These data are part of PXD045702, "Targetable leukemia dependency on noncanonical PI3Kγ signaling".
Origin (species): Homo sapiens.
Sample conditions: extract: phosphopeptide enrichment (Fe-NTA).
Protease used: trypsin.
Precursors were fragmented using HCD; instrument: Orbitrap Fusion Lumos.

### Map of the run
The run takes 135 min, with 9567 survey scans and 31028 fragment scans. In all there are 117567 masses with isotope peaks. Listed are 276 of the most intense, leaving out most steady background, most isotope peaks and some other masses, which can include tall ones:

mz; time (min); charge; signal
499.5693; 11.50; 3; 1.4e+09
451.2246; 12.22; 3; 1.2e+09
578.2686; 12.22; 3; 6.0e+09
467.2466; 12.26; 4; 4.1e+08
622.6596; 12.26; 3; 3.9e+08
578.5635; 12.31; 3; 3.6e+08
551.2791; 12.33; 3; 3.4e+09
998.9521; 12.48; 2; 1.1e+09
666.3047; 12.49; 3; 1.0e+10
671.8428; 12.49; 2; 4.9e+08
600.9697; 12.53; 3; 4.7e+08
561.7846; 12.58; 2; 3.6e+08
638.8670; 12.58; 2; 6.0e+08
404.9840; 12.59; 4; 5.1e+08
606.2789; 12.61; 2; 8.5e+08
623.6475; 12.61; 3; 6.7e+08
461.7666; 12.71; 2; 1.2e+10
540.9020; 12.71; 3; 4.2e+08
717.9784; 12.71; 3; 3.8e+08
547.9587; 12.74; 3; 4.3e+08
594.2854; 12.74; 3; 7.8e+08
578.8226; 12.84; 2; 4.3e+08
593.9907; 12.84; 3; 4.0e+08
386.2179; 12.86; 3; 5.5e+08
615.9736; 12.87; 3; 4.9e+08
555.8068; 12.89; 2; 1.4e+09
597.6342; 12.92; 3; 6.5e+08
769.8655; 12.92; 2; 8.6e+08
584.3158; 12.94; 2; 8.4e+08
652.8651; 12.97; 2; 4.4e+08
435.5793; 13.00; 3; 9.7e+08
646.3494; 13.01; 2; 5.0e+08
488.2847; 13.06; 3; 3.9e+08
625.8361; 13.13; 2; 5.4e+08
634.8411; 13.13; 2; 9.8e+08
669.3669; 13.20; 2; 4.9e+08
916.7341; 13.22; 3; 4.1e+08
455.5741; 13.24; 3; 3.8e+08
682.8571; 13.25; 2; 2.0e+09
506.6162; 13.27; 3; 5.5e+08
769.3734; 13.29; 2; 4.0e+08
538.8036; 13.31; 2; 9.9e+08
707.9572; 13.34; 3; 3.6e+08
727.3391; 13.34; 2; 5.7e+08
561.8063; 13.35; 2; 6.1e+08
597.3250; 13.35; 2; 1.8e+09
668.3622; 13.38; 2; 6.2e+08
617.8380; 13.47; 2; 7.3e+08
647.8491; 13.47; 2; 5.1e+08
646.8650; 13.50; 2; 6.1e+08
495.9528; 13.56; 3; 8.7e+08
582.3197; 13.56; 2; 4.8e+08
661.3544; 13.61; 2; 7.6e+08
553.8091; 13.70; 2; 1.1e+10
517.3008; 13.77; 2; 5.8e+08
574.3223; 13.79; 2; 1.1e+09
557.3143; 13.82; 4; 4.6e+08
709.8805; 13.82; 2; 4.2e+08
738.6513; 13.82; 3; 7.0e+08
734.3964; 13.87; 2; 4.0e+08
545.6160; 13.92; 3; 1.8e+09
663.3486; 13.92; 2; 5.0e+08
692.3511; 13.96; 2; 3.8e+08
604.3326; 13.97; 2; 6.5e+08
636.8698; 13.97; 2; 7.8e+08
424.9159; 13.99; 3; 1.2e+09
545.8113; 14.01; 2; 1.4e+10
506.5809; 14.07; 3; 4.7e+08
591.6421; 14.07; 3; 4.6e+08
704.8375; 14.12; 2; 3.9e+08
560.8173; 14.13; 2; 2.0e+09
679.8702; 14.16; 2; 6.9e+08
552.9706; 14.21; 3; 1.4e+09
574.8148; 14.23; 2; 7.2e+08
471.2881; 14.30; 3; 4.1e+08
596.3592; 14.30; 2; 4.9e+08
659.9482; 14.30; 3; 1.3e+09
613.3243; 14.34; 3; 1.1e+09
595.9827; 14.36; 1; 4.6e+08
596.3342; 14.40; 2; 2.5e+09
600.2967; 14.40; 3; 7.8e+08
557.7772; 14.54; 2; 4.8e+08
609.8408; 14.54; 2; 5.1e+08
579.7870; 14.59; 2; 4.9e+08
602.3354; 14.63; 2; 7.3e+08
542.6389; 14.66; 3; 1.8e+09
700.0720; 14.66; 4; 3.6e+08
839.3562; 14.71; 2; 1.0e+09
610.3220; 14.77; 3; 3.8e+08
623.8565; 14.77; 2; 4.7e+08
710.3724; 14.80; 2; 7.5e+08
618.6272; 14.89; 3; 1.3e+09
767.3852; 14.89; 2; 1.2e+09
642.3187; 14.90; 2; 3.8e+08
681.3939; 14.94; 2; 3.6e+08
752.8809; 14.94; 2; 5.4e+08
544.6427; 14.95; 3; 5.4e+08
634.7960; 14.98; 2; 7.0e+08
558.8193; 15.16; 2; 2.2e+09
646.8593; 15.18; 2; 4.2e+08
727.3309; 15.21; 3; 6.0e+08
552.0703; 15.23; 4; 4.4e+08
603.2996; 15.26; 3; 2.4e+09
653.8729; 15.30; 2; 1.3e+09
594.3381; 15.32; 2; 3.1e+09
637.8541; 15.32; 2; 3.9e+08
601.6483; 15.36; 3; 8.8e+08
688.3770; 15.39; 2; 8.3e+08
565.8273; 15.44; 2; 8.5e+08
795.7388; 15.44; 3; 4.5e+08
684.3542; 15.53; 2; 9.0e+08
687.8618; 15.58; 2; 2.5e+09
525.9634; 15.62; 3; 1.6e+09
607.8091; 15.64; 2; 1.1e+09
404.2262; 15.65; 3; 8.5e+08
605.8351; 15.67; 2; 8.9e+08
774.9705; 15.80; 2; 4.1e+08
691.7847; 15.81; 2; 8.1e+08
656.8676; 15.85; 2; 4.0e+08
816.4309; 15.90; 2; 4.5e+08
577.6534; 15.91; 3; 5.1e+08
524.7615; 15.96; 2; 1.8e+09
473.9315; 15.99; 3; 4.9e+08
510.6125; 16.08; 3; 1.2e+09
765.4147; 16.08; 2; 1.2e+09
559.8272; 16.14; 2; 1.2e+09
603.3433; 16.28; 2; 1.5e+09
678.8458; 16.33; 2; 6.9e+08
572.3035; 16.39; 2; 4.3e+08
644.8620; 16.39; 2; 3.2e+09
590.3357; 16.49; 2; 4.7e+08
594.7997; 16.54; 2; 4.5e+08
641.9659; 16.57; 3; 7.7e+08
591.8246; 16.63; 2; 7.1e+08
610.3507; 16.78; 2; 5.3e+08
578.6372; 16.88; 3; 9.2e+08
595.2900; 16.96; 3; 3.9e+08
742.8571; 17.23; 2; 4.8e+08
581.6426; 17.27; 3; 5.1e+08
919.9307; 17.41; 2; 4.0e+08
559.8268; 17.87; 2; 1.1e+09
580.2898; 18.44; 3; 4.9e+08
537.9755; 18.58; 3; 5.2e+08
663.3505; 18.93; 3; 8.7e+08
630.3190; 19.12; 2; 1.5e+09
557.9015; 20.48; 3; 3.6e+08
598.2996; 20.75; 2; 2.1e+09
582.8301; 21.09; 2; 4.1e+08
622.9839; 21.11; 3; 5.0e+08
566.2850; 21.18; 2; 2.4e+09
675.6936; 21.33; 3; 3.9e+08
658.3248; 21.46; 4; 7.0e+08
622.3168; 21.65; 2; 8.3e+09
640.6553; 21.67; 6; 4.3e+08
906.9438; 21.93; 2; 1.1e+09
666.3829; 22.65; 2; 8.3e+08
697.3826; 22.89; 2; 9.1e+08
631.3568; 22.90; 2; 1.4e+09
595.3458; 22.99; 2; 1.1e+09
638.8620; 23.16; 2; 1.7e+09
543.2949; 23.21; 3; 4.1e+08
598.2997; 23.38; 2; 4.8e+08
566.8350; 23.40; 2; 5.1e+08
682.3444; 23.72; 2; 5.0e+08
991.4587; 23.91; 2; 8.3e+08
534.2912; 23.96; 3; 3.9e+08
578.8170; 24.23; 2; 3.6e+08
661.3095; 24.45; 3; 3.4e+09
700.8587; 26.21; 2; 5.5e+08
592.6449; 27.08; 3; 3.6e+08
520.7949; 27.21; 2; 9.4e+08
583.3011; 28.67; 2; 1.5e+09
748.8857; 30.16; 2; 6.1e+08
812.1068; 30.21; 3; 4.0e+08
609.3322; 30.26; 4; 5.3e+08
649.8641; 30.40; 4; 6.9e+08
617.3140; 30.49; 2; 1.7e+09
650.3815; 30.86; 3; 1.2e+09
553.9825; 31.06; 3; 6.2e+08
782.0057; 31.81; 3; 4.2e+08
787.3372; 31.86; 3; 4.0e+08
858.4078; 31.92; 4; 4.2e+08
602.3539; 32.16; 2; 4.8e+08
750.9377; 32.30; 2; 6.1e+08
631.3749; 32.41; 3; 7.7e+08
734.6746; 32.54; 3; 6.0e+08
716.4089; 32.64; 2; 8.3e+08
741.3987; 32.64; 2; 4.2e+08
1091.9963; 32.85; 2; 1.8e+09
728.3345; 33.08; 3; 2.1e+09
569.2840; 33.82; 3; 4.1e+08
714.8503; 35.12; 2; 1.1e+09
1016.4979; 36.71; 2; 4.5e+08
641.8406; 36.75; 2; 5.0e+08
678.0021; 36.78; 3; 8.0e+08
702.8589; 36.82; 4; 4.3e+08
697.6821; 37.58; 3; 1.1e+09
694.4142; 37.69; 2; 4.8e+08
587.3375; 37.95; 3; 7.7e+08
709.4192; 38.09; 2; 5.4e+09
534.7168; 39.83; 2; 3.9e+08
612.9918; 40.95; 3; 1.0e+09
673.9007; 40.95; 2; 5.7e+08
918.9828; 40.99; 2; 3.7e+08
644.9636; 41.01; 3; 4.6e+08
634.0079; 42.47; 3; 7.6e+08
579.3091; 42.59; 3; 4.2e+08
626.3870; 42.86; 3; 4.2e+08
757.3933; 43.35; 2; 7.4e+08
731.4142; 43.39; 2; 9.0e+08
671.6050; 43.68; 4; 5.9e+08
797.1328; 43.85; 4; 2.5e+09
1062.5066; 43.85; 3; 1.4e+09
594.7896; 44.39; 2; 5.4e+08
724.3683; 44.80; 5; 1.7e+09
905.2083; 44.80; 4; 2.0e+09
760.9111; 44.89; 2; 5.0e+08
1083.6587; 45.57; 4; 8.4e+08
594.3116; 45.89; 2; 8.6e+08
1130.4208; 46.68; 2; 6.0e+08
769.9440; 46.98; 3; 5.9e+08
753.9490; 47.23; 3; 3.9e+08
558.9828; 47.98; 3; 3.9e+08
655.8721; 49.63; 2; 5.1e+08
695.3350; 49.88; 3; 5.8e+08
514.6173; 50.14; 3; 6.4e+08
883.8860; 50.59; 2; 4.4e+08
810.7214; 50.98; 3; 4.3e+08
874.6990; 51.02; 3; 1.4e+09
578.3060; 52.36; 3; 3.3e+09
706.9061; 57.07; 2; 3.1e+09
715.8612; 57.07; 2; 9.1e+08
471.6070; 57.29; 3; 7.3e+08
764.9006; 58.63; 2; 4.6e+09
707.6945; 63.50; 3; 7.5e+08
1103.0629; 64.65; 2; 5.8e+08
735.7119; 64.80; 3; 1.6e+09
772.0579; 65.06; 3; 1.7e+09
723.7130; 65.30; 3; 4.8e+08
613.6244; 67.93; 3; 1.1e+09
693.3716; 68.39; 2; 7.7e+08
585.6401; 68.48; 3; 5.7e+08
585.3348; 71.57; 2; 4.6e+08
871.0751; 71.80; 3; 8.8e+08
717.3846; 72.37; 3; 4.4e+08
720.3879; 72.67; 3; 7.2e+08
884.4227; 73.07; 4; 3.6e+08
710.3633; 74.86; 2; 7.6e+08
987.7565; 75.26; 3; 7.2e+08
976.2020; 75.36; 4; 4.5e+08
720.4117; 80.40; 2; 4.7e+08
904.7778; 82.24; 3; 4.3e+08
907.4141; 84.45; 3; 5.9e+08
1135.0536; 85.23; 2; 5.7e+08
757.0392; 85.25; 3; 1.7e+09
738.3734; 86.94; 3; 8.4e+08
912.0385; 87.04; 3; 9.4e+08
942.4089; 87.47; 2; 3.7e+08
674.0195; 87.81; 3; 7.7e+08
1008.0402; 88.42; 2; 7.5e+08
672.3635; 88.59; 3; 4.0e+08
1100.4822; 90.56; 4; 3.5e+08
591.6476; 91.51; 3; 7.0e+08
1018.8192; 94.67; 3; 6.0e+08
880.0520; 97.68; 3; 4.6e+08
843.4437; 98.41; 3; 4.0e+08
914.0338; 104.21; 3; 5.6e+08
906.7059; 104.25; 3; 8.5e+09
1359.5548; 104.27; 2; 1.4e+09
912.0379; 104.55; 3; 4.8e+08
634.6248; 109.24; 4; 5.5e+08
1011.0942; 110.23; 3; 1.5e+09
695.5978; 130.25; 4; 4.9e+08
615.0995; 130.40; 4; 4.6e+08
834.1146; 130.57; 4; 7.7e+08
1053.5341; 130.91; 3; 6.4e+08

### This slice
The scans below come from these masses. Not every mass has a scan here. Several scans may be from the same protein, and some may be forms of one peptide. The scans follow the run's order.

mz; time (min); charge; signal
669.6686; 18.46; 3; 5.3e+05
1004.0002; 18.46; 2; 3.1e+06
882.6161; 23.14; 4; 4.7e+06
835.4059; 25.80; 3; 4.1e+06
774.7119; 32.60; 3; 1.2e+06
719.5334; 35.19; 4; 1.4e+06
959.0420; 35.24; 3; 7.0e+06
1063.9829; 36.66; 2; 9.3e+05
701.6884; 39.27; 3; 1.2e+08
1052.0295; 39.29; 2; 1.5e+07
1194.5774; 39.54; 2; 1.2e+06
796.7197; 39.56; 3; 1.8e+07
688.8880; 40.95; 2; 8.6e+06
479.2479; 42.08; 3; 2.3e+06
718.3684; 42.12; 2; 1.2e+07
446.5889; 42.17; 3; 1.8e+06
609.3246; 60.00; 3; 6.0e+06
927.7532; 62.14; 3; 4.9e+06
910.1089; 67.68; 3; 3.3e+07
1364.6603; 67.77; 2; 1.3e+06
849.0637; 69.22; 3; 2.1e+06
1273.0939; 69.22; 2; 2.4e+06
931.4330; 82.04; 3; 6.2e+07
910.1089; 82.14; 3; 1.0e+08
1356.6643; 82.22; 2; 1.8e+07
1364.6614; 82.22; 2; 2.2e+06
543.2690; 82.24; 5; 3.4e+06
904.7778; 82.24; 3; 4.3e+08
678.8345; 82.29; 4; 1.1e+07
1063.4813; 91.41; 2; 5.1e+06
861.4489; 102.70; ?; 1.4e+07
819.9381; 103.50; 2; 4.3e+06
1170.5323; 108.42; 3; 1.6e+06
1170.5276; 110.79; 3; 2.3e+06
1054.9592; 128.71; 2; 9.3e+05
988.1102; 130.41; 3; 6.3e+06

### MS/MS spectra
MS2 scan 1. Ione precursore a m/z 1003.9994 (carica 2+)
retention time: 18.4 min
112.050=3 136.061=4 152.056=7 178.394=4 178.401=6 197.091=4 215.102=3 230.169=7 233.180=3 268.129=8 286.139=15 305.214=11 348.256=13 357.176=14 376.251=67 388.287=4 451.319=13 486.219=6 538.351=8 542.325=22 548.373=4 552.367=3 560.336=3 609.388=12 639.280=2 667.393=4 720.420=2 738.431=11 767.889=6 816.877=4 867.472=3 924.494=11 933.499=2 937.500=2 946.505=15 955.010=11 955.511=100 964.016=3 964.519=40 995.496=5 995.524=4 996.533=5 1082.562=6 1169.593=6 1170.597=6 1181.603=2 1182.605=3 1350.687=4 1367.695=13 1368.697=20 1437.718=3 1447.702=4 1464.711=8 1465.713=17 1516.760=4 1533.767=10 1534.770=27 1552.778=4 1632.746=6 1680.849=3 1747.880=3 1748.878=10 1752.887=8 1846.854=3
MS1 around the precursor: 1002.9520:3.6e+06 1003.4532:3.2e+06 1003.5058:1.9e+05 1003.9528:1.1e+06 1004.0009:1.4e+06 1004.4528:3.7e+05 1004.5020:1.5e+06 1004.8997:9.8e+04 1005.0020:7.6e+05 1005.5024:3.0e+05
Best match: (tmtpro)-APS(ph)PTSSAGEEGTK(tmtpro)
Chance of being right: 98%
Identified fragments: internal PTS-H2O 268.13 | internal PTS 286.14 | tag ion 305.21 | a1 348.26 | b1 376.25 | y1 451.32 | b3-H3PO4 542.33 | y2 552.37 | y3 609.39 | y4-H2O 720.42 | y4 738.43 | y5 867.47 | y6 924.49 | precursor-H3PO4++ 955.01 | y7 995.52 | y7 13C 996.53 | y8 1082.56 | y9 1169.59 | y9 13C 1170.60 | y11 1367.70 | y11 13C 1368.70 | y13-H3PO4 1533.77

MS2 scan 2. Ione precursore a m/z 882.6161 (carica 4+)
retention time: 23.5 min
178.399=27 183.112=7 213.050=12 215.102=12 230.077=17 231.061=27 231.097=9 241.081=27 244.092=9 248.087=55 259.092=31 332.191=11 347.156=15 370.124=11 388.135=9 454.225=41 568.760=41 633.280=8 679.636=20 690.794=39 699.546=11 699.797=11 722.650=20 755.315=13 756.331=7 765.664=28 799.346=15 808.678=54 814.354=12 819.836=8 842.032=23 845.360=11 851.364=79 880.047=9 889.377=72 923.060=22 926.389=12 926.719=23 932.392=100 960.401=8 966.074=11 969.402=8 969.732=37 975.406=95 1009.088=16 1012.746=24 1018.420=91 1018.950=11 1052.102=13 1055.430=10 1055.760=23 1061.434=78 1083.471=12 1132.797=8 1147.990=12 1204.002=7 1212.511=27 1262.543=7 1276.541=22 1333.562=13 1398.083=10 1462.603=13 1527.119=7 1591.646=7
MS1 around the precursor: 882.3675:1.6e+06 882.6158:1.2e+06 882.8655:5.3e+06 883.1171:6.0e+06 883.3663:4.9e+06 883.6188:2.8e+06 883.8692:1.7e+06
Best match: not identified

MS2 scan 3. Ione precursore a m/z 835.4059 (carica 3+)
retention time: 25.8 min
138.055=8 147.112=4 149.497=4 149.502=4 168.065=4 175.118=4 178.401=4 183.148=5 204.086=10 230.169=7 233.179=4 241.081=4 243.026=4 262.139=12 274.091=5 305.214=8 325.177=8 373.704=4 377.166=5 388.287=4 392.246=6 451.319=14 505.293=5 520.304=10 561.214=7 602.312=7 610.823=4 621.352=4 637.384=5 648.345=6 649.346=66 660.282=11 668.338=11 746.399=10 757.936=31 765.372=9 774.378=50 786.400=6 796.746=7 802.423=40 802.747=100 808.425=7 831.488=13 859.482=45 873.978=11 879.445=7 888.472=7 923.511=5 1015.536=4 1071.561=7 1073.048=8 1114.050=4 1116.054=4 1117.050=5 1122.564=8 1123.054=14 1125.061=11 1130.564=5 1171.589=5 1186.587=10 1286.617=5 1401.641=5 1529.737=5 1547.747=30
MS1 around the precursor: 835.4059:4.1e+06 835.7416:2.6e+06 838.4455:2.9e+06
Best match: (tmtpro)-AGSEPRSGTN(deam)SPPPPFSDWGR
Chance of being right: 20%
Other candidates: (tmtpro)-AEPGSNGAGGQARPDGTPSSGSSR (confidence 10%)
Identified fragments for the leading candidate: y1 175.12 | tag ion 305.21 | b3 520.30 | a4 621.35 | b4 649.35 | b5 746.40 | b9-NH3 1130.56

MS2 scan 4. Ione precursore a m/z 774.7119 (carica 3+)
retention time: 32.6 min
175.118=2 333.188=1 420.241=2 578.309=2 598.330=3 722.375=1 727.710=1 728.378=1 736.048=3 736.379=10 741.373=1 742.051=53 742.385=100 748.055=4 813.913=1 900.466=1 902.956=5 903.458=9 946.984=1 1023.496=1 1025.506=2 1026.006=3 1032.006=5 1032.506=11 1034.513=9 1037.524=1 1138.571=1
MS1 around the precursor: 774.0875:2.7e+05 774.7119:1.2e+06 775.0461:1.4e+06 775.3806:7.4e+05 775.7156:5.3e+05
Best match: (tmtpro)-DSAYQSITHYRPVS(ph)ASR
Chance of being right: 80%
Identified fragments: y1 175.12 | y3 333.19 | b1 420.24 | b3 578.31 | y6-H3PO4 598.33 | b4 741.37 | precursor-H3PO4+++ 742.05 | y13-H3PO4++ 742.39 | b11++ 813.91 | b13-NH3++ 903.46

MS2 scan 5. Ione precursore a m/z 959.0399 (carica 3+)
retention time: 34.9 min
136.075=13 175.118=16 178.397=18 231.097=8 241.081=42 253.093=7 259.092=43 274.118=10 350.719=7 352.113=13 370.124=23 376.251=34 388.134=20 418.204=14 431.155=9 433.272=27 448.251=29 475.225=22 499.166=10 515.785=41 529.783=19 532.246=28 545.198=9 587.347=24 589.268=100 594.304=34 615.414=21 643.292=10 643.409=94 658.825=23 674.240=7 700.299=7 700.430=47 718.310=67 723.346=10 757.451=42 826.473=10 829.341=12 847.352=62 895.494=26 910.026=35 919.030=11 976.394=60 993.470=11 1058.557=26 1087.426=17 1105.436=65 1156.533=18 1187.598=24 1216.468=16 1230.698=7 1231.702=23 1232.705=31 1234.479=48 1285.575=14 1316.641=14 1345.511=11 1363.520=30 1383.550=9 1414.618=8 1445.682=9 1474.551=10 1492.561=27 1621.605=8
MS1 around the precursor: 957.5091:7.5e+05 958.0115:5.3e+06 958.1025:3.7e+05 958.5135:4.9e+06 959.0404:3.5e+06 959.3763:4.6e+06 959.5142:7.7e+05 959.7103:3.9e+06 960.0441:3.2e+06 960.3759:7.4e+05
Best match: (tmtpro)-AGPLGGS(ph)S(ph)YEEEEEEEEGGGGGER
Chance of being right: 98%
Identified fragments: imm. Y 136.08 | y1 175.12 | internal EE-CO 231.10 | internal EE-H2O 241.08 | internal EE 259.09 | internal EEE-H2O 370.12 | b1 376.25 | internal EEE 388.13 | y4 418.20 | b2 433.27 | y5 475.23 | y6 532.25 | y7 589.27 | a4 615.41 | b4 643.41 | y8-H2O 700.30 | b5 700.43 | y8 718.31 | b6 757.45 | b7-H3PO4 826.47 | y9-H2O 829.34 | y9 847.35 | y10 976.39 | b8-H3PO4 993.47 | y11-H2O 1087.43 | y11 1105.44 | b9-H3PO4 1156.53 | y12-H2O 1216.47 | y12 1234.48 | b10-H3PO4 1285.58 | y13-H2O 1345.51 | y13 1363.52 | b10 1383.55 | b11-H3PO4 1414.62 | y14-H2O 1474.55 | y14 1492.56 | y15 1621.61

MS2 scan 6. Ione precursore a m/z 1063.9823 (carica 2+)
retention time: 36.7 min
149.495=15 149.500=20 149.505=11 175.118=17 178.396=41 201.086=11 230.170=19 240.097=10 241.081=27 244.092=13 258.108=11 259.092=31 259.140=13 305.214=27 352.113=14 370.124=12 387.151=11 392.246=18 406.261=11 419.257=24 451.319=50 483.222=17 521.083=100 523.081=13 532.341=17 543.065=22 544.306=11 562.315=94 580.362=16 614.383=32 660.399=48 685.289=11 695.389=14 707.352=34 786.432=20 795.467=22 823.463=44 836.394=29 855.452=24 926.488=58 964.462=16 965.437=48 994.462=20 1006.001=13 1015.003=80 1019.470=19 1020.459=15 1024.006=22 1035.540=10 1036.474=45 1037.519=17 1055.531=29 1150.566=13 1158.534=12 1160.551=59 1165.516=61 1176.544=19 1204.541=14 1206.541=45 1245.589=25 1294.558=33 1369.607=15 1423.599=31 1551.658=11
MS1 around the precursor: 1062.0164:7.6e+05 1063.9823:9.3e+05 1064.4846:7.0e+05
Best match: (tmtpro)-NLQYPDDS(ph)DDEK(tmtpro)
Chance of being right: 90%
Identified fragments: tag ion 305.21 | b1 419.26 | y1 451.32 | b2 532.34 | y2 580.36 | b3 660.40 | y3 695.39 | a4 795.47 | b4 823.46 | y6-H3PO4 994.46 | precursor-H3PO4++ 1015.00 | b6 1035.54 | b7 1150.57 | y8-H3PO4 1206.54 | y9-H3PO4 1369.61

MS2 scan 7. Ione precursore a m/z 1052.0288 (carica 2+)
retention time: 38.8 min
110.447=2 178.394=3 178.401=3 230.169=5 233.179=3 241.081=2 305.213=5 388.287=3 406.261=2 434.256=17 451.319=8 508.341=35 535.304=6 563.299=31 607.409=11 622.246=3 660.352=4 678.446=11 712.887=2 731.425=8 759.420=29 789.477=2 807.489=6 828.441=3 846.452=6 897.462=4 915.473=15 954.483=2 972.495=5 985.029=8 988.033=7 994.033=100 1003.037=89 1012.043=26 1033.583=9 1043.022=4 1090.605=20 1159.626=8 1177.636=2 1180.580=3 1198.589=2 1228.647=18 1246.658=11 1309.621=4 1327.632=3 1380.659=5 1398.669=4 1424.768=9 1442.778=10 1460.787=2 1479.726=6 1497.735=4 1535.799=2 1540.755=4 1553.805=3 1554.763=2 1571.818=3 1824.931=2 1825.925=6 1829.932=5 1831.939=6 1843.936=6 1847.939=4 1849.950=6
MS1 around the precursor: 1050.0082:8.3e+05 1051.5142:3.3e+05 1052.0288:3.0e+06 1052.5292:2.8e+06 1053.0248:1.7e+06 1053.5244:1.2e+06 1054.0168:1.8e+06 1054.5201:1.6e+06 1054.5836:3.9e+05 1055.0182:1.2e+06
Best match: (tmtpro)-EEPVSS(ph)GPEEAVGK(tmtpro)
Chance of being right: 90%
Other candidates: (tmtpro)-EEPVS(ph)SGPEEAVGK(tmtpro) (confidence 5%)
The site of the modification is ambiguous.
Identified fragments for the leading candidate: tag ion 305.21 | a1 406.26 | b1 434.26 | y1 451.32 | y2 508.34 | a2 535.30 | b2 563.30 | y3 607.41 | b3 660.35 | y4 678.45 | a4 731.43 | b4 759.42 | y5-H2O 789.48 | y5 807.49 | b5-H2O 828.44 | b5 846.45 | b6-H3PO4 915.47 | b7-H3PO4 972.50 | precursor-H3PO4++ 1003.04 | y7 1033.58 | precursor-H2O++ 1043.02 | y8 1090.61 | y9-H3PO4 1159.63 | b9-H3PO4 1198.59 | y10-H3PO4 1246.66 | b10-H3PO4 1327.63 | b11-H3PO4 1398.67 | y12-H3PO4 1442.78 | b12-H3PO4 1497.74 | y12 1540.76 | b13-H3PO4 1554.76 | y13-H3PO4 1571.82

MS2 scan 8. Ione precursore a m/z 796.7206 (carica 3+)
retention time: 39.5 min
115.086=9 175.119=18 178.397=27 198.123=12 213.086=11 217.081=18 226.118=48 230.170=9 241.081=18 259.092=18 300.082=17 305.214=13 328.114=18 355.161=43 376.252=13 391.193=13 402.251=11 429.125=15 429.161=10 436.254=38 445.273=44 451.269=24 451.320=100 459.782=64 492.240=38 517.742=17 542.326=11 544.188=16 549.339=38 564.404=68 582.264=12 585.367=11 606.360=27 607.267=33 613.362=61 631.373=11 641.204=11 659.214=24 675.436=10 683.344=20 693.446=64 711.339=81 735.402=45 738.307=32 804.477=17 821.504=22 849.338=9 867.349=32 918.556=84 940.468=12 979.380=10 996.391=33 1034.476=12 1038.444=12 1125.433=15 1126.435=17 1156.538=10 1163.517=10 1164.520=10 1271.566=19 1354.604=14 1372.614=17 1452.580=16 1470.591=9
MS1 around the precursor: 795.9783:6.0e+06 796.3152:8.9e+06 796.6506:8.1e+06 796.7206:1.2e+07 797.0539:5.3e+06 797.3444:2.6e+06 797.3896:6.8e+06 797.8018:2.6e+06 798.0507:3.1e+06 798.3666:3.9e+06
Best match: (tmtpro)-AS(ph)PAPDDTDDTPQELK(tmtpro)
Chance of being right: 99%
Identified fragments: internal PQ-CO 198.12 | internal PD 213.09 | internal DT 217.08 | internal PQ 226.12 | tag ion 305.21 | internal PDD 328.11 | internal PQE 355.16 | b1 376.25 | y4-H2O++ 402.25 | internal PDDT 429.16 | b2-H3PO4 445.27 | y5-NH3++ 451.27 | y1 451.32 | y5++ 459.78 | b3-H3PO4 542.33 | internal PDDTD 544.19 | y2 564.40 | b4-H3PO4 613.36 | internal PDDTDD 659.21 | y3-H2O 675.44 | a4 683.34 | y3 693.45 | b4 711.34 | y4-NH3 804.48 | y4 821.50 | y5 918.56 | b7-H3PO4 940.47 | b7 1038.44 | b9-H3PO4 1156.54 | b10-H3PO4 1271.57 | b11-H3PO4 1372.61 | b11-H2O 1452.58 | b11 1470.59

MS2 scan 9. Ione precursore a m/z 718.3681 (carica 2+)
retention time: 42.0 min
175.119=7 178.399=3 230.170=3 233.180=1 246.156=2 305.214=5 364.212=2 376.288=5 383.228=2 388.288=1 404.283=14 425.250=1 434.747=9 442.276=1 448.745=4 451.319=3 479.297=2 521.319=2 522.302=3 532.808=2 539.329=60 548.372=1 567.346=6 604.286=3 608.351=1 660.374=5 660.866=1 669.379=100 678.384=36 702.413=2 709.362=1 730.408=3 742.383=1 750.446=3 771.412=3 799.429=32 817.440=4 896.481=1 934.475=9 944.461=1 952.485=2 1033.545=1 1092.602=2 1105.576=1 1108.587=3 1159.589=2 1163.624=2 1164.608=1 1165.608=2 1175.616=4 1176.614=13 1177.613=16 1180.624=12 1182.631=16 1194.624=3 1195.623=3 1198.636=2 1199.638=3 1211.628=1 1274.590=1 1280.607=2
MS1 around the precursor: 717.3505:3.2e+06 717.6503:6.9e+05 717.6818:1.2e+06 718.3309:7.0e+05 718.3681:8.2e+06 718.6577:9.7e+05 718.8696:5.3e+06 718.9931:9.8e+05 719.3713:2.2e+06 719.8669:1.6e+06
Best match: (tmtpro)-VYYS(ph)PPVAR
Chance of being right: 99%
Identified fragments: y1 175.12 | y2 246.16 | tag ion 305.21 | a1 376.29 | b1 404.28 | y4-NH3 425.25 | y4 442.28 | y5-NH3 522.30 | y5 539.33 | b2 567.35 | y6-H3PO4 608.35 | precursor-H3PO4++ 669.38 | a3 702.41 | precursor-H2O++ 709.36 | b3 730.41 | y7-H3PO4 771.41 | b4-H3PO4 799.43 | b5-H3PO4 896.48 | y8-H3PO4 934.48 | b7-H3PO4 1092.60

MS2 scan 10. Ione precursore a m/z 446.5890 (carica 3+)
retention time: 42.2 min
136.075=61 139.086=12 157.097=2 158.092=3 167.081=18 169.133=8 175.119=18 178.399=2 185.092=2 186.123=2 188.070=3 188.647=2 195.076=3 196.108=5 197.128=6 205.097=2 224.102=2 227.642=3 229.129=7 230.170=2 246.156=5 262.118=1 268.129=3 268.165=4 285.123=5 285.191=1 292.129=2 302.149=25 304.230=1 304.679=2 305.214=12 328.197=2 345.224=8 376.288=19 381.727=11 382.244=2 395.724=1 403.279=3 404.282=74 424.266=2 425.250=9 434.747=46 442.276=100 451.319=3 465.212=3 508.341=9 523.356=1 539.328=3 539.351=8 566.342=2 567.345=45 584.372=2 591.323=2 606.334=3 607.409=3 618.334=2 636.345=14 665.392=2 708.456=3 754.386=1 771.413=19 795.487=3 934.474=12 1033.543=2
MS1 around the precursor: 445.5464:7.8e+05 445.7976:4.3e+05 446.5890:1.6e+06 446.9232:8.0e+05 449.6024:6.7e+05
Relative to scan 9, the neutral mass is about 97.98 Da lighter. The peaks in common include that scan's b1, b2, y1, y2, y4 and y5.
Best match: (tmtpro)-VYYS(-h2o)PPVAR
Chance of being right: 90%
Identified fragments: imm. Y 136.08 | internal S(-h2o)P-CO 139.09 | y1-NH3 158.09 | internal S(-h2o)P 167.08 | internal PV-CO 169.13 | y1 175.12 | internal PV 197.13 | y2-NH3 229.13 | y2 246.16 | internal PVA 268.17 | y6++ 304.68 | tag ion 305.21 | y3-NH3 328.20 | y3 345.22 | a1 376.29 | b1 404.28 | y4-H2O 424.27 | y4-NH3 425.25 | y4 442.28 | y5 539.33 | a2 539.35 | b2 567.35 | y6-NH3 591.32 | y7-NH3 754.39 | y7 771.41 | y8 934.47

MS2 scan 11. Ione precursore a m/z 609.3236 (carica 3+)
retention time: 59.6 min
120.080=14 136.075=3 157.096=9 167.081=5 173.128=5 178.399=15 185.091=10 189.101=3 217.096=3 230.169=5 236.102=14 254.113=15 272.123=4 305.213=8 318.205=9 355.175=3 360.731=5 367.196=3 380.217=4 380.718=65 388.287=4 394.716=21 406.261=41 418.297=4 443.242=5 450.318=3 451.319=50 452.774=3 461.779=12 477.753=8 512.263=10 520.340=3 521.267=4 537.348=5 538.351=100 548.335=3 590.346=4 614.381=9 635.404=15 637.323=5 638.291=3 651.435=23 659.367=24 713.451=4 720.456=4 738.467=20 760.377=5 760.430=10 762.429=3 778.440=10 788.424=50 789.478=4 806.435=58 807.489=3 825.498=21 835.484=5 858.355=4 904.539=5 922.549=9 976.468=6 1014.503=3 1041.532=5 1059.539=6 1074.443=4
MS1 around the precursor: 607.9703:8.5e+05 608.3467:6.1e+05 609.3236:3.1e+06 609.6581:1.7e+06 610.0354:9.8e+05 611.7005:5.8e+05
Best match: (tmtpro)-TPSS(ph)FPSSLSK(tmtpro)
Chance of being right: 98%
Identified fragments: imm. F 120.08 | internal PS-CO 157.10 | internal PS-H2O 167.08 | internal PS 185.09 | internal PSS-H2O 254.11 | internal PSS 272.12 | tag ion 305.21 | y4-H2O++ 360.73 | b1 406.26 | y1 451.32 | y6-H2O++ 452.77 | y6++ 461.78 | y2-H2O 520.34 | y2 538.35 | b3 590.35 | y3 651.44 | b4-H3PO4 659.37 | y4-H2O 720.46 | y4 738.47 | b5-H3PO4 806.44 | y5-H2O 807.49 | y5 825.50 | y6-H2O 904.54 | y6 922.55

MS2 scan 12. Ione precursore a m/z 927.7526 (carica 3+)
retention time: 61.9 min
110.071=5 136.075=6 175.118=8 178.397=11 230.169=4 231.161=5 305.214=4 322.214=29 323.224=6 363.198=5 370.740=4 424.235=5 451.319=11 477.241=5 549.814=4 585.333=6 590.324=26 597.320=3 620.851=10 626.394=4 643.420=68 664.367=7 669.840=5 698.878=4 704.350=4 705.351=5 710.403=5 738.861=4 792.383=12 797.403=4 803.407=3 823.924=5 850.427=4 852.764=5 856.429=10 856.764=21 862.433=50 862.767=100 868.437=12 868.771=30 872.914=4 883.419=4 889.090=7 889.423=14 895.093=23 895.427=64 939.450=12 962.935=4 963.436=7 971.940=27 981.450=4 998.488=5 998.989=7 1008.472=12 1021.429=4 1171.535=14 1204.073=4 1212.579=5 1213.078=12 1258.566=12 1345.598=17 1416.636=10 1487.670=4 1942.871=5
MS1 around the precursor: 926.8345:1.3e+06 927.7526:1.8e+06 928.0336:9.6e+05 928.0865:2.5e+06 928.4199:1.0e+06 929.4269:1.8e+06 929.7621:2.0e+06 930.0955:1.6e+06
Best match: (tmtpro)-RLS(ph)PPSSSAASSYS(ph)FSDLNSTR
Chance of being right: 99%
Identified fragments: imm. Y 136.08 | y1 175.12 | b1++ 231.16 | tag ion 305.21 | b3-H3PO4++ 322.21 | y3 363.20 | b4-H3PO4++ 370.74 | y4 477.24 | b8-H3PO4++ 549.81 | b9-H3PO4++ 585.33 | y5 590.32 | b10-H3PO4++ 620.85 | b3-H3PO4 643.42 | b11-H3PO4++ 664.37 | b10++ 669.84 | b11-H2O++ 704.35 | y6 705.35 | y7 792.38 | b14-H3PO4++ 872.91 | precursor-H3PO4+++ 895.09 | precursor-H3PO4+++ 13C 895.43 | y8 939.45 | y19-H3PO4++ 971.94 | y9-H3PO4 1008.47 | y10-H3PO4 1171.54 | y11-H3PO4 1258.57 | y12-H3PO4 1345.60 | y13-H3PO4 1416.64 | y14-H3PO4 1487.67 | y19-H3PO4 1942.87

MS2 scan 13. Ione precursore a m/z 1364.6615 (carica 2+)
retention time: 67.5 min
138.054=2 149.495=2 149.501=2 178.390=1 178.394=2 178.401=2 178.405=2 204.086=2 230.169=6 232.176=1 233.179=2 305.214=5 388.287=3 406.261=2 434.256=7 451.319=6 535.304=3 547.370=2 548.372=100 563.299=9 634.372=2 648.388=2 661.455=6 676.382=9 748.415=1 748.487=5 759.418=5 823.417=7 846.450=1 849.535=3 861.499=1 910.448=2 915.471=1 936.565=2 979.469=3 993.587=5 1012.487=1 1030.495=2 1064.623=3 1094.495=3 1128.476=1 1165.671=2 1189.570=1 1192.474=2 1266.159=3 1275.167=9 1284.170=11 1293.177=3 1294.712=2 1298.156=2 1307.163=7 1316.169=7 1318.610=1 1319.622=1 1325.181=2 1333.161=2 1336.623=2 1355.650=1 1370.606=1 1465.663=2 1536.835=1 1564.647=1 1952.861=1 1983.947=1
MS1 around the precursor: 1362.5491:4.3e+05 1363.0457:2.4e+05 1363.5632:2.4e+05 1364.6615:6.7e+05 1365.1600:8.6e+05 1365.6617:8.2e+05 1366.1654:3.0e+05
Best match: (tmtpro)-EELM(ox)SS(ph)DLEETAGSTSIPK(tmtpro)
Chance of being right: 95%
Identified fragments: tag ion 305.21 | a1 406.26 | b1 434.26 | y1 451.32 | a2 535.30 | y2 548.37 | b2 563.30 | a3 648.39 | y3 661.46 | b3 676.38 | y4 748.49 | b4-CH4SO 759.42 | b4 823.42 | b5-CH4SO 846.45 | y5 849.54 | b5 910.45 | y6 936.57 | b6-H3PO4 979.47 | y7 993.59 | y8 1064.62 | b7-H3PO4 1094.50 | b7-CH4SO 1128.48 | y9 1165.67 | b7 1192.47 | y10 1294.71 | b9-H3PO4 1336.62 | precursor-H2O++ 1355.65 | b9-CH4SO 1370.61 | b10-H3PO4 1465.66 | y12 1536.84

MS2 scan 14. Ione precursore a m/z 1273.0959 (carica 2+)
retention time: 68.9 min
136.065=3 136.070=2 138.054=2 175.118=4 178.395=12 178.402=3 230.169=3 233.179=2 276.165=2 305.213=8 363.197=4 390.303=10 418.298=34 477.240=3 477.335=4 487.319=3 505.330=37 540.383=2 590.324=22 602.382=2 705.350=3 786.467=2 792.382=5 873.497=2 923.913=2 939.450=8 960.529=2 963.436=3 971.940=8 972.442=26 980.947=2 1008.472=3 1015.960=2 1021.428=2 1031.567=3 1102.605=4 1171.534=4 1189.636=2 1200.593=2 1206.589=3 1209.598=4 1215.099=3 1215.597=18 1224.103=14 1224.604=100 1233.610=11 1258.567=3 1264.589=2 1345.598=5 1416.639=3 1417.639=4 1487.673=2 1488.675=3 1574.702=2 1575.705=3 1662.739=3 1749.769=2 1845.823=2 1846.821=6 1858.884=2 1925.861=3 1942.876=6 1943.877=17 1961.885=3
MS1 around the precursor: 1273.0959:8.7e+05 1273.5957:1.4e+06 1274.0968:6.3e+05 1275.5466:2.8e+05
Compared with scan 12, the neutral mass is about 236.06 Da lighter. Recurring here: scan 12's y1, y3, y4, y5, y6, y7 and y8.
Best match: (tmtpro)-LSPPSSSAASSYS(ph)FSDLNSTR
Chance of being right: 95%
Identified fragments: y1 175.12 | y2 276.17 | tag ion 305.21 | y3 363.20 | a1 390.30 | b1 418.30 | y4 477.24 | a2 477.34 | b2-H2O 487.32 | b2 505.33 | y5 590.32 | b3 602.38 | y6 705.35 | b5 786.47 | y7 792.38 | b6 873.50 | y8 939.45 | b7 960.53 | y19-H3PO4++ 971.94 | y9-H3PO4 1008.47 | b8 1031.57 | b9 1102.61 | y10-H3PO4 1171.53 | b10 1189.64 | precursor-H3PO4++ 1224.10 | y11-H3PO4 1258.57 | y12-H3PO4 1345.60 | y13-H3PO4 1416.64 | y13-H3PO4 13C 1417.64 | y14-H3PO4 1487.67 | y14-H3PO4 13C 1488.68 | y15-H3PO4 1574.70 | y15-H3PO4 13C 1575.71 | y18-H3PO4 1845.82 | y19-H3PO4 1942.88

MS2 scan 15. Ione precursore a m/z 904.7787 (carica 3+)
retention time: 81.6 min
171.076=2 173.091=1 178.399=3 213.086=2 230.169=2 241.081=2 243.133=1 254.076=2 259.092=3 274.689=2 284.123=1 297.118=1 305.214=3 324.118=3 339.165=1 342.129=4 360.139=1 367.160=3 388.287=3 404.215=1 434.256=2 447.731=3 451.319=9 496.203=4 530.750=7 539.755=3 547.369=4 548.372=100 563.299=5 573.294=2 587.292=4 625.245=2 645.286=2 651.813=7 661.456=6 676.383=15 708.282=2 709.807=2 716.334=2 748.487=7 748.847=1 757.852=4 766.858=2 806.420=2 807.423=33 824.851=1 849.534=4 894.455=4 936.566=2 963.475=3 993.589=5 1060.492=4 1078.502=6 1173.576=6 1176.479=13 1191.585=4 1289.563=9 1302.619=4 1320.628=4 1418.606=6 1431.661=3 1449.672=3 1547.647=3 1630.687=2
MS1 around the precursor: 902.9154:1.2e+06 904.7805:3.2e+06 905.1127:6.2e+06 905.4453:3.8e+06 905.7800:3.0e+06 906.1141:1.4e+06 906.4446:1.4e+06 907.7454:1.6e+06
Against scan 13, this peptide measures about 15.99 Da lighter. Shared peaks include that scan's b3, y1, y2, y3, y4, y5, y6 and y7. Moved by the same mass: scan 13's b4 to 807.42, b5 to 894.46, b7 to 1176.48.
Best match: (tmtpro)-EELMSS(ph)DLEETAGSTSIPK(tmtpro)
Chance of being right: 98%
Identified fragments: internal TA 173.09 | internal EE-H2O 241.08 | internal EL 243.13 | internal EE 259.09 | y2++ 274.69 | tag ion 305.21 | internal EET-H2O 342.13 | internal EET 360.14 | b1 434.26 | y1 451.32 | y2 548.37 | b2 563.30 | y3 661.46 | b3 676.38 | y4 748.49 | b4 807.42 | y5 849.53 | b5 894.46 | y6 936.57 | b6-H3PO4 963.48 | y7 993.59 | b7-H3PO4 1078.50 | b7 1176.48 | b8-H3PO4 1191.59 | b8 1289.56 | b9-H3PO4 1320.63 | b9 1418.61 | b10-H3PO4 1449.67 | b10 1547.65 | b11-H2O 1630.69

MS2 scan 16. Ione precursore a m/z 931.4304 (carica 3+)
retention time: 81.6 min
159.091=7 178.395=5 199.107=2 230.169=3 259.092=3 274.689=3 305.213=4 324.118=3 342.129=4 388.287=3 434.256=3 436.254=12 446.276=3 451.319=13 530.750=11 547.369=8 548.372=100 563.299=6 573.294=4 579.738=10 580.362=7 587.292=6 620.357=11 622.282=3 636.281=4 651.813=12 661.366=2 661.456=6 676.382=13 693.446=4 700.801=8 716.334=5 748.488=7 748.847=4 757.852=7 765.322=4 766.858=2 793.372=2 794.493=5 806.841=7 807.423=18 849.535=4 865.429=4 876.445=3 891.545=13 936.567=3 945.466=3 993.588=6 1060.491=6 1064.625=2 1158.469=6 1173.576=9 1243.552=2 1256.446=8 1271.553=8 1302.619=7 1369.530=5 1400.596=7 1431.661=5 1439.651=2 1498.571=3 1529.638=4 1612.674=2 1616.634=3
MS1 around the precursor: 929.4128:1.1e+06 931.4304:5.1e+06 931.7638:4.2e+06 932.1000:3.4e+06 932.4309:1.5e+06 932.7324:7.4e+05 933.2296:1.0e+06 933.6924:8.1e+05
Compared with scan 15, the neutral mass is about 79.96 Da heavier. The peaks in common include that scan's y1, y2, y2++, y3, y4, y5, y6 and y7. Shifted by that mass: that scan's b7 to 1256.45, b8 to 1369.53, b9 to 1498.57.
Best match: (tmtpro)-EELMS(ph)S(ph)DLEETAGSTSIPK(tmtpro)
Chance of being right: 99%
Identified fragments: internal EE 259.09 | y2++ 274.69 | tag ion 305.21 | b1 434.26 | y1 451.32 | y2 548.37 | b2 563.30 | y3 661.46 | b3 676.38 | y4 748.49 | b4 807.42 | y5 849.54 | b5-H3PO4 876.45 | y6 936.57 | y7 993.59 | y8 1064.63 | b7-H3PO4 1158.47 | b7 1256.45 | b8-H3PO4 1271.55 | b8 1369.53 | b9-H3PO4 1400.60 | b9 1498.57 | b10-H3PO4 1529.64

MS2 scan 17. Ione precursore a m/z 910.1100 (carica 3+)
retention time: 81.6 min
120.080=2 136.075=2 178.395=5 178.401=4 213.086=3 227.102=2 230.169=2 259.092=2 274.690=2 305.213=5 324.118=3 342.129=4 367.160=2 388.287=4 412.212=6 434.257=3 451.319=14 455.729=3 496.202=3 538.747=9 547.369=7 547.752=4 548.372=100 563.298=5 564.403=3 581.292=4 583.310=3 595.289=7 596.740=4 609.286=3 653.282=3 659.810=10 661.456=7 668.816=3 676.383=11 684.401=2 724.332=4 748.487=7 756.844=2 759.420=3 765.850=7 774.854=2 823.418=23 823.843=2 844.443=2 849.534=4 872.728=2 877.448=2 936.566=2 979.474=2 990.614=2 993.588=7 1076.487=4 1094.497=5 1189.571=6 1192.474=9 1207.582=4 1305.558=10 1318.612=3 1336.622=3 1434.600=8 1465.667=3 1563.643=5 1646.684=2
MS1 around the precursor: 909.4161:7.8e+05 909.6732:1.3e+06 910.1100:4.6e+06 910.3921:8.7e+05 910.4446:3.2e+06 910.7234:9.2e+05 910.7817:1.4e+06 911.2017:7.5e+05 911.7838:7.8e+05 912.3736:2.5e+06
The same neutral mass as scan 13, in a different charge state, but 14 min later. The peaks in common include that scan's b7, y1, y2, y3, y4, y5, y6 and y7.
Best match: (tmtpro)-EELM(ox)SS(ph)DLEETAGSTSIPK(tmtpro)
Chance of being right: 85%
Other candidates: (tmtpro)-EELM(ox)S(ph)SDLEETAGSTSIPK(tmtpro) (confidence 15%)
The site of the modification is ambiguous.
Identified fragments for the leading candidate: internal EE 259.09 | y2++ 274.69 | tag ion 305.21 | b1 434.26 | y1 451.32 | y2 548.37 | b2 563.30 | y3 661.46 | b3 676.38 | y4 748.49 | b4-CH4SO 759.42 | b4 823.42 | y5 849.53 | precursor-H3PO4+++ 877.45 | y6 936.57 | b6-H3PO4 979.47 | y7 993.59 | b7-H3PO4 1094.50 | b7 1192.47 | b8-H3PO4 1207.58 | b8 1305.56 | b9-H3PO4 1336.62 | b9 1434.60 | b10-H3PO4 1465.67 | b10 1563.64 | b11-H2O 1646.68

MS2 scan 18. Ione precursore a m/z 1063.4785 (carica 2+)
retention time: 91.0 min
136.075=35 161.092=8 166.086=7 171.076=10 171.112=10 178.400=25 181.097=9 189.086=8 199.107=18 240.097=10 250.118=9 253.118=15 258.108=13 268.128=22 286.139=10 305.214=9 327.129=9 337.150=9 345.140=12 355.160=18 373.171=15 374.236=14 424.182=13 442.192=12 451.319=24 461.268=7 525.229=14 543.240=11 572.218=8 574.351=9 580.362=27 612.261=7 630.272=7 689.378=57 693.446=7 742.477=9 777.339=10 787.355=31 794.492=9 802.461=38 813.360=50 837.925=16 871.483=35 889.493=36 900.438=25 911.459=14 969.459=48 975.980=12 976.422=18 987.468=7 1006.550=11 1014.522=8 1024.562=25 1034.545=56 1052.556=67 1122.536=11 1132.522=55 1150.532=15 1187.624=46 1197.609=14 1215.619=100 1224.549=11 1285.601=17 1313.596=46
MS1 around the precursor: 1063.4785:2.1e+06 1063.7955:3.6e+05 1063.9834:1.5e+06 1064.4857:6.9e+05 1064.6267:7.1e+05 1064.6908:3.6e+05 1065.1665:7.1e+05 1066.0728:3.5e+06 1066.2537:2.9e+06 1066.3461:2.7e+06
Best match: (tmtpro)-S(ph)SLDLSYYPTSSSTSF
Chance of being right: 70%
Other candidates: (tmtpro)-SS(ph)LDLSYYPTSSSTSF (confidence 25%)
The site of the modification is ambiguous.
Identified fragments for the leading candidate: imm. Y 136.08 | internal TS-CO 161.09 | y1 166.09 | internal TS-H2O 171.08 | internal PT-CO 171.11 | internal PT-H2O 181.10 | internal TS 189.09 | internal PT 199.11 | y2 253.12 | internal PTS-H2O 268.13 | internal PTS 286.14 | tag ion 305.21 | internal PTSS 373.17 | b2-H3PO4 461.27 | internal YYPT 525.23 | b3-H3PO4 574.35 | b4-H3PO4 689.38 | b4 787.36 | b5-H3PO4 802.46 | y8 813.36 | b6-H3PO4 889.49 | b5 900.44 | b6-H2O 969.46 | y9 976.42 | b6 987.47 | b7-H3PO4 1052.56 | a7 1122.54 | b7-H2O 1132.52 | b7 1150.53 | b8-H3PO4 1215.62 | a8 1285.60 | b8 1313.60

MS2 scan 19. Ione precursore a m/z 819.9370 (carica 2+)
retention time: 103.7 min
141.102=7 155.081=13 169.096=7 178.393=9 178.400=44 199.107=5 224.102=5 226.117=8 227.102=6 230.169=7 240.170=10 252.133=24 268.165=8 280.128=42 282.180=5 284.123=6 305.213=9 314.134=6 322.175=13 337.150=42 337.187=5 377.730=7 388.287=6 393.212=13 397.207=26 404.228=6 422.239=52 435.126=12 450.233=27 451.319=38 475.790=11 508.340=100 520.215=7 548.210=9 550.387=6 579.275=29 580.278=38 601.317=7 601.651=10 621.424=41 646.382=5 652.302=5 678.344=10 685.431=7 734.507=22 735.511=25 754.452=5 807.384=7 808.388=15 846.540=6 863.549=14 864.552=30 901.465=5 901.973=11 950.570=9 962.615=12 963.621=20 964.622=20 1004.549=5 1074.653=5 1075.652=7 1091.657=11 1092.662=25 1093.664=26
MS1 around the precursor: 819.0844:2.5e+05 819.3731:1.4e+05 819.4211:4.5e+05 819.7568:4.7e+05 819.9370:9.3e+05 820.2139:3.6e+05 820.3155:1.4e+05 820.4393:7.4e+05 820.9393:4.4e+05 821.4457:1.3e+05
Best match: (ac)-AS(ph)PGIEVELLGK(tmtpro)
Chance of being right: 99%
Identified fragments: internal PG 155.08 | internal PGI 268.17 | b3-H3PO4 280.13 | tag ion 305.21 | b4-H3PO4 337.15 | internal PGIE 397.21 | b4 435.13 | b5-H3PO4 450.23 | y1 451.32 | y2 508.34 | a5 520.22 | b5 548.21 | b6-H3PO4 579.28 | y3 621.42 | b7-H3PO4 678.34 | y4 734.51 | b8-H3PO4 807.38 | y5 863.55 | y6 962.62 | y7 1091.66

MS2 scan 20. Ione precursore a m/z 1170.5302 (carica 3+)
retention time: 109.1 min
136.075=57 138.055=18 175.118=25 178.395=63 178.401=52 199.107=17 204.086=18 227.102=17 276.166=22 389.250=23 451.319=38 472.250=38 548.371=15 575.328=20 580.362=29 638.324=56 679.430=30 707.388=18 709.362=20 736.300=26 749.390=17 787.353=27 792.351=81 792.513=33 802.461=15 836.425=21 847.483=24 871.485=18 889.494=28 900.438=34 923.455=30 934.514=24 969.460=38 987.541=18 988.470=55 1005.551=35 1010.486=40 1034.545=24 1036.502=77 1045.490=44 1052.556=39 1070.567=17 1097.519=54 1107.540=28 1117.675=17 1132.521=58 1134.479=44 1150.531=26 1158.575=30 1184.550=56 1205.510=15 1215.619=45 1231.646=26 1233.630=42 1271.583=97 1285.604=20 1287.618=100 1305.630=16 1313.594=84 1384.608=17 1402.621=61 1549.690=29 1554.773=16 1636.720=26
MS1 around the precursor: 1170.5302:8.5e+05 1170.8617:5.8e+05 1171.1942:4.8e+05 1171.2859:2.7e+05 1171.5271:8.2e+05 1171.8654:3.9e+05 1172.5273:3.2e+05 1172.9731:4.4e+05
Best match: (tmtpro)-SS(ph)LDLSYYPTSSSTSFMSSSSSSSSWLTR
Chance of being right: 75%
Other candidates: (tmtpro)-S(ph)SLDLSYYPTSSSTSFMSSSSSSSSWLTR (confidence 25%)
The site of the modification is ambiguous.
Identified fragments for the leading candidate: imm. Y 136.08 | y1 175.12 | internal PT 199.11 | y2 276.17 | y3 389.25 | y4 575.33 | y6 749.39 | b4 787.35 | b5-H3PO4 802.46 | y7 836.43 | b6-H3PO4 889.49 | b5 900.44 | y8 923.46 | b6-H2O 969.46 | y9 1010.49 | b7-H3PO4 1052.56 | y10 1097.52 | b7-H2O 1132.52 | b7 1150.53 | y11 1184.55 | b8-H3PO4 1215.62 | y12 1271.58 | a8 1285.60 | b8 1313.59 | y13-H2O 1384.61 | y13 1402.62 | y14 1549.69 | y15 1636.72

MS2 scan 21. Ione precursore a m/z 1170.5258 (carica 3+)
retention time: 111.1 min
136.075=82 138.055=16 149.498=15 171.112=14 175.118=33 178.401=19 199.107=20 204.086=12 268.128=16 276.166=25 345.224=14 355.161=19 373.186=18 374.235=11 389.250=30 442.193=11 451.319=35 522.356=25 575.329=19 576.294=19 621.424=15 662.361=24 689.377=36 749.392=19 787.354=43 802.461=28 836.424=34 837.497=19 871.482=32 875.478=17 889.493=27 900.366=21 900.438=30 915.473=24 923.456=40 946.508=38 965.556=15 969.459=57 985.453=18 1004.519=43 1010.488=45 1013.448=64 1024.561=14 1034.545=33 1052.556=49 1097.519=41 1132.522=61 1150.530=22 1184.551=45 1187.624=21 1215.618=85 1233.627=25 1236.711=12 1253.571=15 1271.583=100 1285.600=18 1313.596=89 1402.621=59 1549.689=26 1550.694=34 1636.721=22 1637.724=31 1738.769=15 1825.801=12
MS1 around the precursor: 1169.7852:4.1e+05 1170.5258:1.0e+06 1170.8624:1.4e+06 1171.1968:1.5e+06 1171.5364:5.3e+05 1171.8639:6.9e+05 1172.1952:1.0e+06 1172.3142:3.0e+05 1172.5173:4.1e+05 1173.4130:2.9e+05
Best match: (tmtpro)-SS(ph)LDLSYYPTSSSTSFMSSSSSSSSWLTR
Chance of being right: 55%
Other candidates: (tmtpro)-S(ph)SLDLSYYPTSSSTSFMSSSSSSSSWLTR (confidence 45%)
The site of the modification is ambiguous.
Identified fragments for the leading candidate: imm. Y 136.08 | internal PT-CO 171.11 | y1 175.12 | internal PT 199.11 | y2 276.17 | y3 389.25 | y4 575.33 | y5 662.36 | b4-H3PO4 689.38 | y6 749.39 | b4 787.35 | b5-H3PO4 802.46 | y7 836.42 | b6-H3PO4 889.49 | b5 900.44 | y8 923.46 | b6-H2O 969.46 | y9 1010.49 | b7-H3PO4 1052.56 | y10 1097.52 | b7-H2O 1132.52 | b7 1150.53 | y11 1184.55 | b8-H3PO4 1215.62 | y12-H2O 1253.57 | y12 1271.58 | a8 1285.60 | b8 1313.60 | y13 1402.62 | y14 1549.69 | y14 13C 1550.69 | y15 1636.72 | y15 13C 1637.72

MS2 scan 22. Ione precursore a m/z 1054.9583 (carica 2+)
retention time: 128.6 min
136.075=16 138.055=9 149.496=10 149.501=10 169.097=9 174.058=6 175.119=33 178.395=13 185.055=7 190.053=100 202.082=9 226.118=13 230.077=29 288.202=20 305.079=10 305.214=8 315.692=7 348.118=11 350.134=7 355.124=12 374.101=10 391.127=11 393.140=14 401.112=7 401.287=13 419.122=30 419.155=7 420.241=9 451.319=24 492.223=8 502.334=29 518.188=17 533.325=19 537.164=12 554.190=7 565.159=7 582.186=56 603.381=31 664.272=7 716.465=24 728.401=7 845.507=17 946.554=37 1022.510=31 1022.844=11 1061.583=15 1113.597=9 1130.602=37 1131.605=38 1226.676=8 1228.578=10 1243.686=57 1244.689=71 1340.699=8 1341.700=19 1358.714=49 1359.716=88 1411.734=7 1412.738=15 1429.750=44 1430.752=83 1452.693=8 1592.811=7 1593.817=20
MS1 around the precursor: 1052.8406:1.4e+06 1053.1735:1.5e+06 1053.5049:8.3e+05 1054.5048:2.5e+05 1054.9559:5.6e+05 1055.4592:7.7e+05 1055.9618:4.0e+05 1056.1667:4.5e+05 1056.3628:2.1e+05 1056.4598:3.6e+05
Best match: (ac)-M(ox)DNYADLS(ph)DTELTTLLR
Chance of being right: 99%
Identified fragments: imm. Y 136.08 | y1 175.12 | b1 190.05 | internal DN-CO 202.08 | internal DN 230.08 | y2 288.20 | b2 305.08 | internal YAD 350.13 | b3-CH4SO 355.12 | a3 391.13 | internal DNY 393.14 | b3-H2O 401.11 | y3 401.29 | b3 419.12 | y4 502.33 | b4-CH4SO 518.19 | a4 554.19 | b4-NH3 565.16 | b4 582.19 | y5 603.38 | y6 716.47 | y7 845.51 | y8 946.55 | y9 1061.58 | y10-H3PO4 1130.60 | y10-H3PO4 13C 1131.61 | y10 1228.58 | y11-H3PO4 1243.69 | y11-H3PO4 13C 1244.69 | y12-H3PO4 1358.71 | y13-H3PO4 1429.75 | y14-H3PO4 1592.81

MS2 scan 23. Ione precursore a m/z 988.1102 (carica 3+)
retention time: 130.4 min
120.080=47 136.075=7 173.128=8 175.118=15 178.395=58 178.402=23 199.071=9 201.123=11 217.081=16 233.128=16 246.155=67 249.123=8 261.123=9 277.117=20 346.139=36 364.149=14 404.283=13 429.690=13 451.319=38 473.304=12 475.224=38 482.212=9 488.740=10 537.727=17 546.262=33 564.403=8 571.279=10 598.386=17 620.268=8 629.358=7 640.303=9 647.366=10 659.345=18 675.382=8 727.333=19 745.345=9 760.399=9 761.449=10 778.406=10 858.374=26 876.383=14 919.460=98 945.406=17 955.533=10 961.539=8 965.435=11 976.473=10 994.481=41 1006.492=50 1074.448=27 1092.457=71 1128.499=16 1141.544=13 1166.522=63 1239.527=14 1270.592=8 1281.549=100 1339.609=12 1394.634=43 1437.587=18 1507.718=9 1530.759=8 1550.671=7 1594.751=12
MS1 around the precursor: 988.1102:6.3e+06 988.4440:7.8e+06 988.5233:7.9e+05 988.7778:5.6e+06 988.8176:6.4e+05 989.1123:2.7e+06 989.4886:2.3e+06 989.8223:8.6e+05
Best match: (tmtpro)-S(ph)VSSMSEFESLLDC(cam)SPYLAGGDAR
Chance of being right: 80%
Other candidates: (tmtpro)-SVS(ph)SMSEFESLLDC(cam)SPYLAGGDAR (confidence 15%)
The site of the modification is ambiguous.
Identified fragments for the leading candidate: imm. F 120.08 | imm. Y 136.08 | internal SL-CO 173.13 | y1 175.12 | internal SE-H2O 199.07 | internal SL 201.12 | internal SE 217.08 | internal PY-CO 233.13 | y2 246.16 | internal EF-CO 249.12 | internal PY 261.12 | internal EF 277.12 | internal SEF-H2O 346.14 | internal SEF 364.15 | b2-H3PO4 473.30 | y5 475.22 | y6 546.26 | b2 571.28 | b3-H2O 640.30 | b4-H3PO4 647.37 | y7 659.35 | b4-H2O 727.33 | b4 745.35 | b5-H3PO4 778.41 | b5-H2O 858.37 | b5 876.38 | y9 919.46 | b6-H2O 945.41 | b7-H3PO4 994.48 | y10 1006.49 | b7-H2O 1074.45 | b7 1092.46 | b8-H3PO4 1141.54 | y11 1166.52 | b8 1239.53 | b9-H3PO4 1270.59 | y12 1281.55 | y13 1394.63 | b10-H2O 1437.59 | y14 1507.72 | b11-H2O 1550.67 | y15 1594.75

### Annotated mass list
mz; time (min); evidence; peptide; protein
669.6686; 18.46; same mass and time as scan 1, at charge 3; (tmtpro)-APS(ph)PTSSAGEEGTK(tmtpro); MTCL2
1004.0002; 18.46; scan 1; (tmtpro)-APS(ph)PTSSAGEEGTK(tmtpro); MTCL2
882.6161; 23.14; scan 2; not assigned; -
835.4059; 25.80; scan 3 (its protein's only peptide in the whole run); (tmtpro)-AGSEPRSGTN(deam)SPPPPFSDWGR (only a guess); FBXO4, if the peptide is right (rests on one peptide)
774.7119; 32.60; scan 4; (tmtpro)-DSAYQSITHYRPVS(ph)ASR (uncertain); EMD, if the peptide is right
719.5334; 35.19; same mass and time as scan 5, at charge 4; (tmtpro)-AGPLGGS(ph)S(ph)YEEEEEEEEGGGGGER; NECTIN1
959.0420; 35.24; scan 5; (tmtpro)-AGPLGGS(ph)S(ph)YEEEEEEEEGGGGGER; NECTIN1
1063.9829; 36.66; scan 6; (tmtpro)-NLQYPDDS(ph)DDEK(tmtpro); NECTIN1
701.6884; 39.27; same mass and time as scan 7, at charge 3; (tmtpro)-EEPVSS(ph)GPEEAVGK(tmtpro) (site uncertain); NOP56
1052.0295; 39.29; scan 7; (tmtpro)-EEPVSS(ph)GPEEAVGK(tmtpro) (site uncertain); NOP56
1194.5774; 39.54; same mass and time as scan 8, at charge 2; (tmtpro)-AS(ph)PAPDDTDDTPQELK(tmtpro); IPCEF1 (or a close relative)
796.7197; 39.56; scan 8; (tmtpro)-AS(ph)PAPDDTDDTPQELK(tmtpro); IPCEF1 (or a close relative)
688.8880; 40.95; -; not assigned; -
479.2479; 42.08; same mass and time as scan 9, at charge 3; (tmtpro)-VYYS(ph)PPVAR; MTCL2
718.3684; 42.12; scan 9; (tmtpro)-VYYS(ph)PPVAR; MTCL2
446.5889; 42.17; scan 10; (tmtpro)-VYYS(-h2o)PPVAR; MTCL2
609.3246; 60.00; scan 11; (tmtpro)-TPSS(ph)FPSSLSK(tmtpro); IPCEF1 (or a close relative)
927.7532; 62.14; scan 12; (tmtpro)-RLS(ph)PPSSSAASSYS(ph)FSDLNSTR; EMD
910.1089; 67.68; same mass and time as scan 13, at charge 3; (tmtpro)-EELM(ox)SS(ph)DLEETAGSTSIPK(tmtpro); NOP56
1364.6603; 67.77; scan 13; (tmtpro)-EELM(ox)SS(ph)DLEETAGSTSIPK(tmtpro); NOP56
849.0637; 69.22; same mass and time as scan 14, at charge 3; (tmtpro)-LSPPSSSAASSYS(ph)FSDLNSTR; EMD
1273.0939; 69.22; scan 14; (tmtpro)-LSPPSSSAASSYS(ph)FSDLNSTR; EMD
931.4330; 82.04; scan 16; (tmtpro)-EELMS(ph)S(ph)DLEETAGSTSIPK(tmtpro); NOP56
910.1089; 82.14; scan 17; (tmtpro)-EELM(ox)SS(ph)DLEETAGSTSIPK(tmtpro) (site uncertain); NOP56
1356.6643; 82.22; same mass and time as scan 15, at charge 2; (tmtpro)-EELMSS(ph)DLEETAGSTSIPK(tmtpro); NOP56
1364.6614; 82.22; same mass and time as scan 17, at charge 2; (tmtpro)-EELM(ox)SS(ph)DLEETAGSTSIPK(tmtpro) (site uncertain); NOP56
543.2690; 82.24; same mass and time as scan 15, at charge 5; (tmtpro)-EELMSS(ph)DLEETAGSTSIPK(tmtpro); NOP56
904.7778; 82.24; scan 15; (tmtpro)-EELMSS(ph)DLEETAGSTSIPK(tmtpro); NOP56
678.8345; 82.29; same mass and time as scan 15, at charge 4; (tmtpro)-EELMSS(ph)DLEETAGSTSIPK(tmtpro); NOP56
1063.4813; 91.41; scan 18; (tmtpro)-S(ph)SLDLSYYPTSSSTSF (site uncertain); EMD
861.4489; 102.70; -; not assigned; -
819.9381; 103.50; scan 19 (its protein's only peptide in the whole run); (ac)-AS(ph)PGIEVELLGK(tmtpro); URGCP (rests on one peptide)
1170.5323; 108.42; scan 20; (tmtpro)-SS(ph)LDLSYYPTSSSTSFMSSSSSSSSWLTR (site uncertain); EMD
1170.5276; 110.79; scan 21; (tmtpro)-SS(ph)LDLSYYPTSSSTSFMSSSSSSSSWLTR (site uncertain); EMD
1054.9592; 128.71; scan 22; (ac)-M(ox)DNYADLS(ph)DTELTTLLR; EMD
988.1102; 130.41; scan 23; (tmtpro)-S(ph)VSSMSEFESLLDC(cam)SPYLAGGDAR (site uncertain); MTCL2

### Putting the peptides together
- Scans 1, 9, 10 and 23: 3 peptides of Microtubule cross-linking factor 2 (MTCL2, O94964). These scans cover residues 1164-1187, 1252-1260 and 1539-1552 of its 1661 residues.
- Scans 5 and 6: 2 peptides of Nectin-1 (NECTIN1, Q15223). These scans cover residues 415-426 and 428-451 of its 517 residues.
- Scans 7, 13, 15, 16 and 17: 2 peptides of Nucleolar protein 56 (NOP56, O00567). These scans cover residues 515-533 and 565-578 of its 594 residues.
- Scans 8 and 11: 2 peptides of Interactor protein for cytohesin exchange factors 1 (IPCEF1, Q8WWN9). These scans cover residues 206-216 and 410-425 of its 437 residues. Each could also come from a close relative.
- Scans 12, 14, 18, 20, 21 and 22: 5 peptides of Emerin (EMD, P50402). These scans cover residues 1-17, 47-68 and 175-203 of its 254 residues. Scan 4 may belong here too.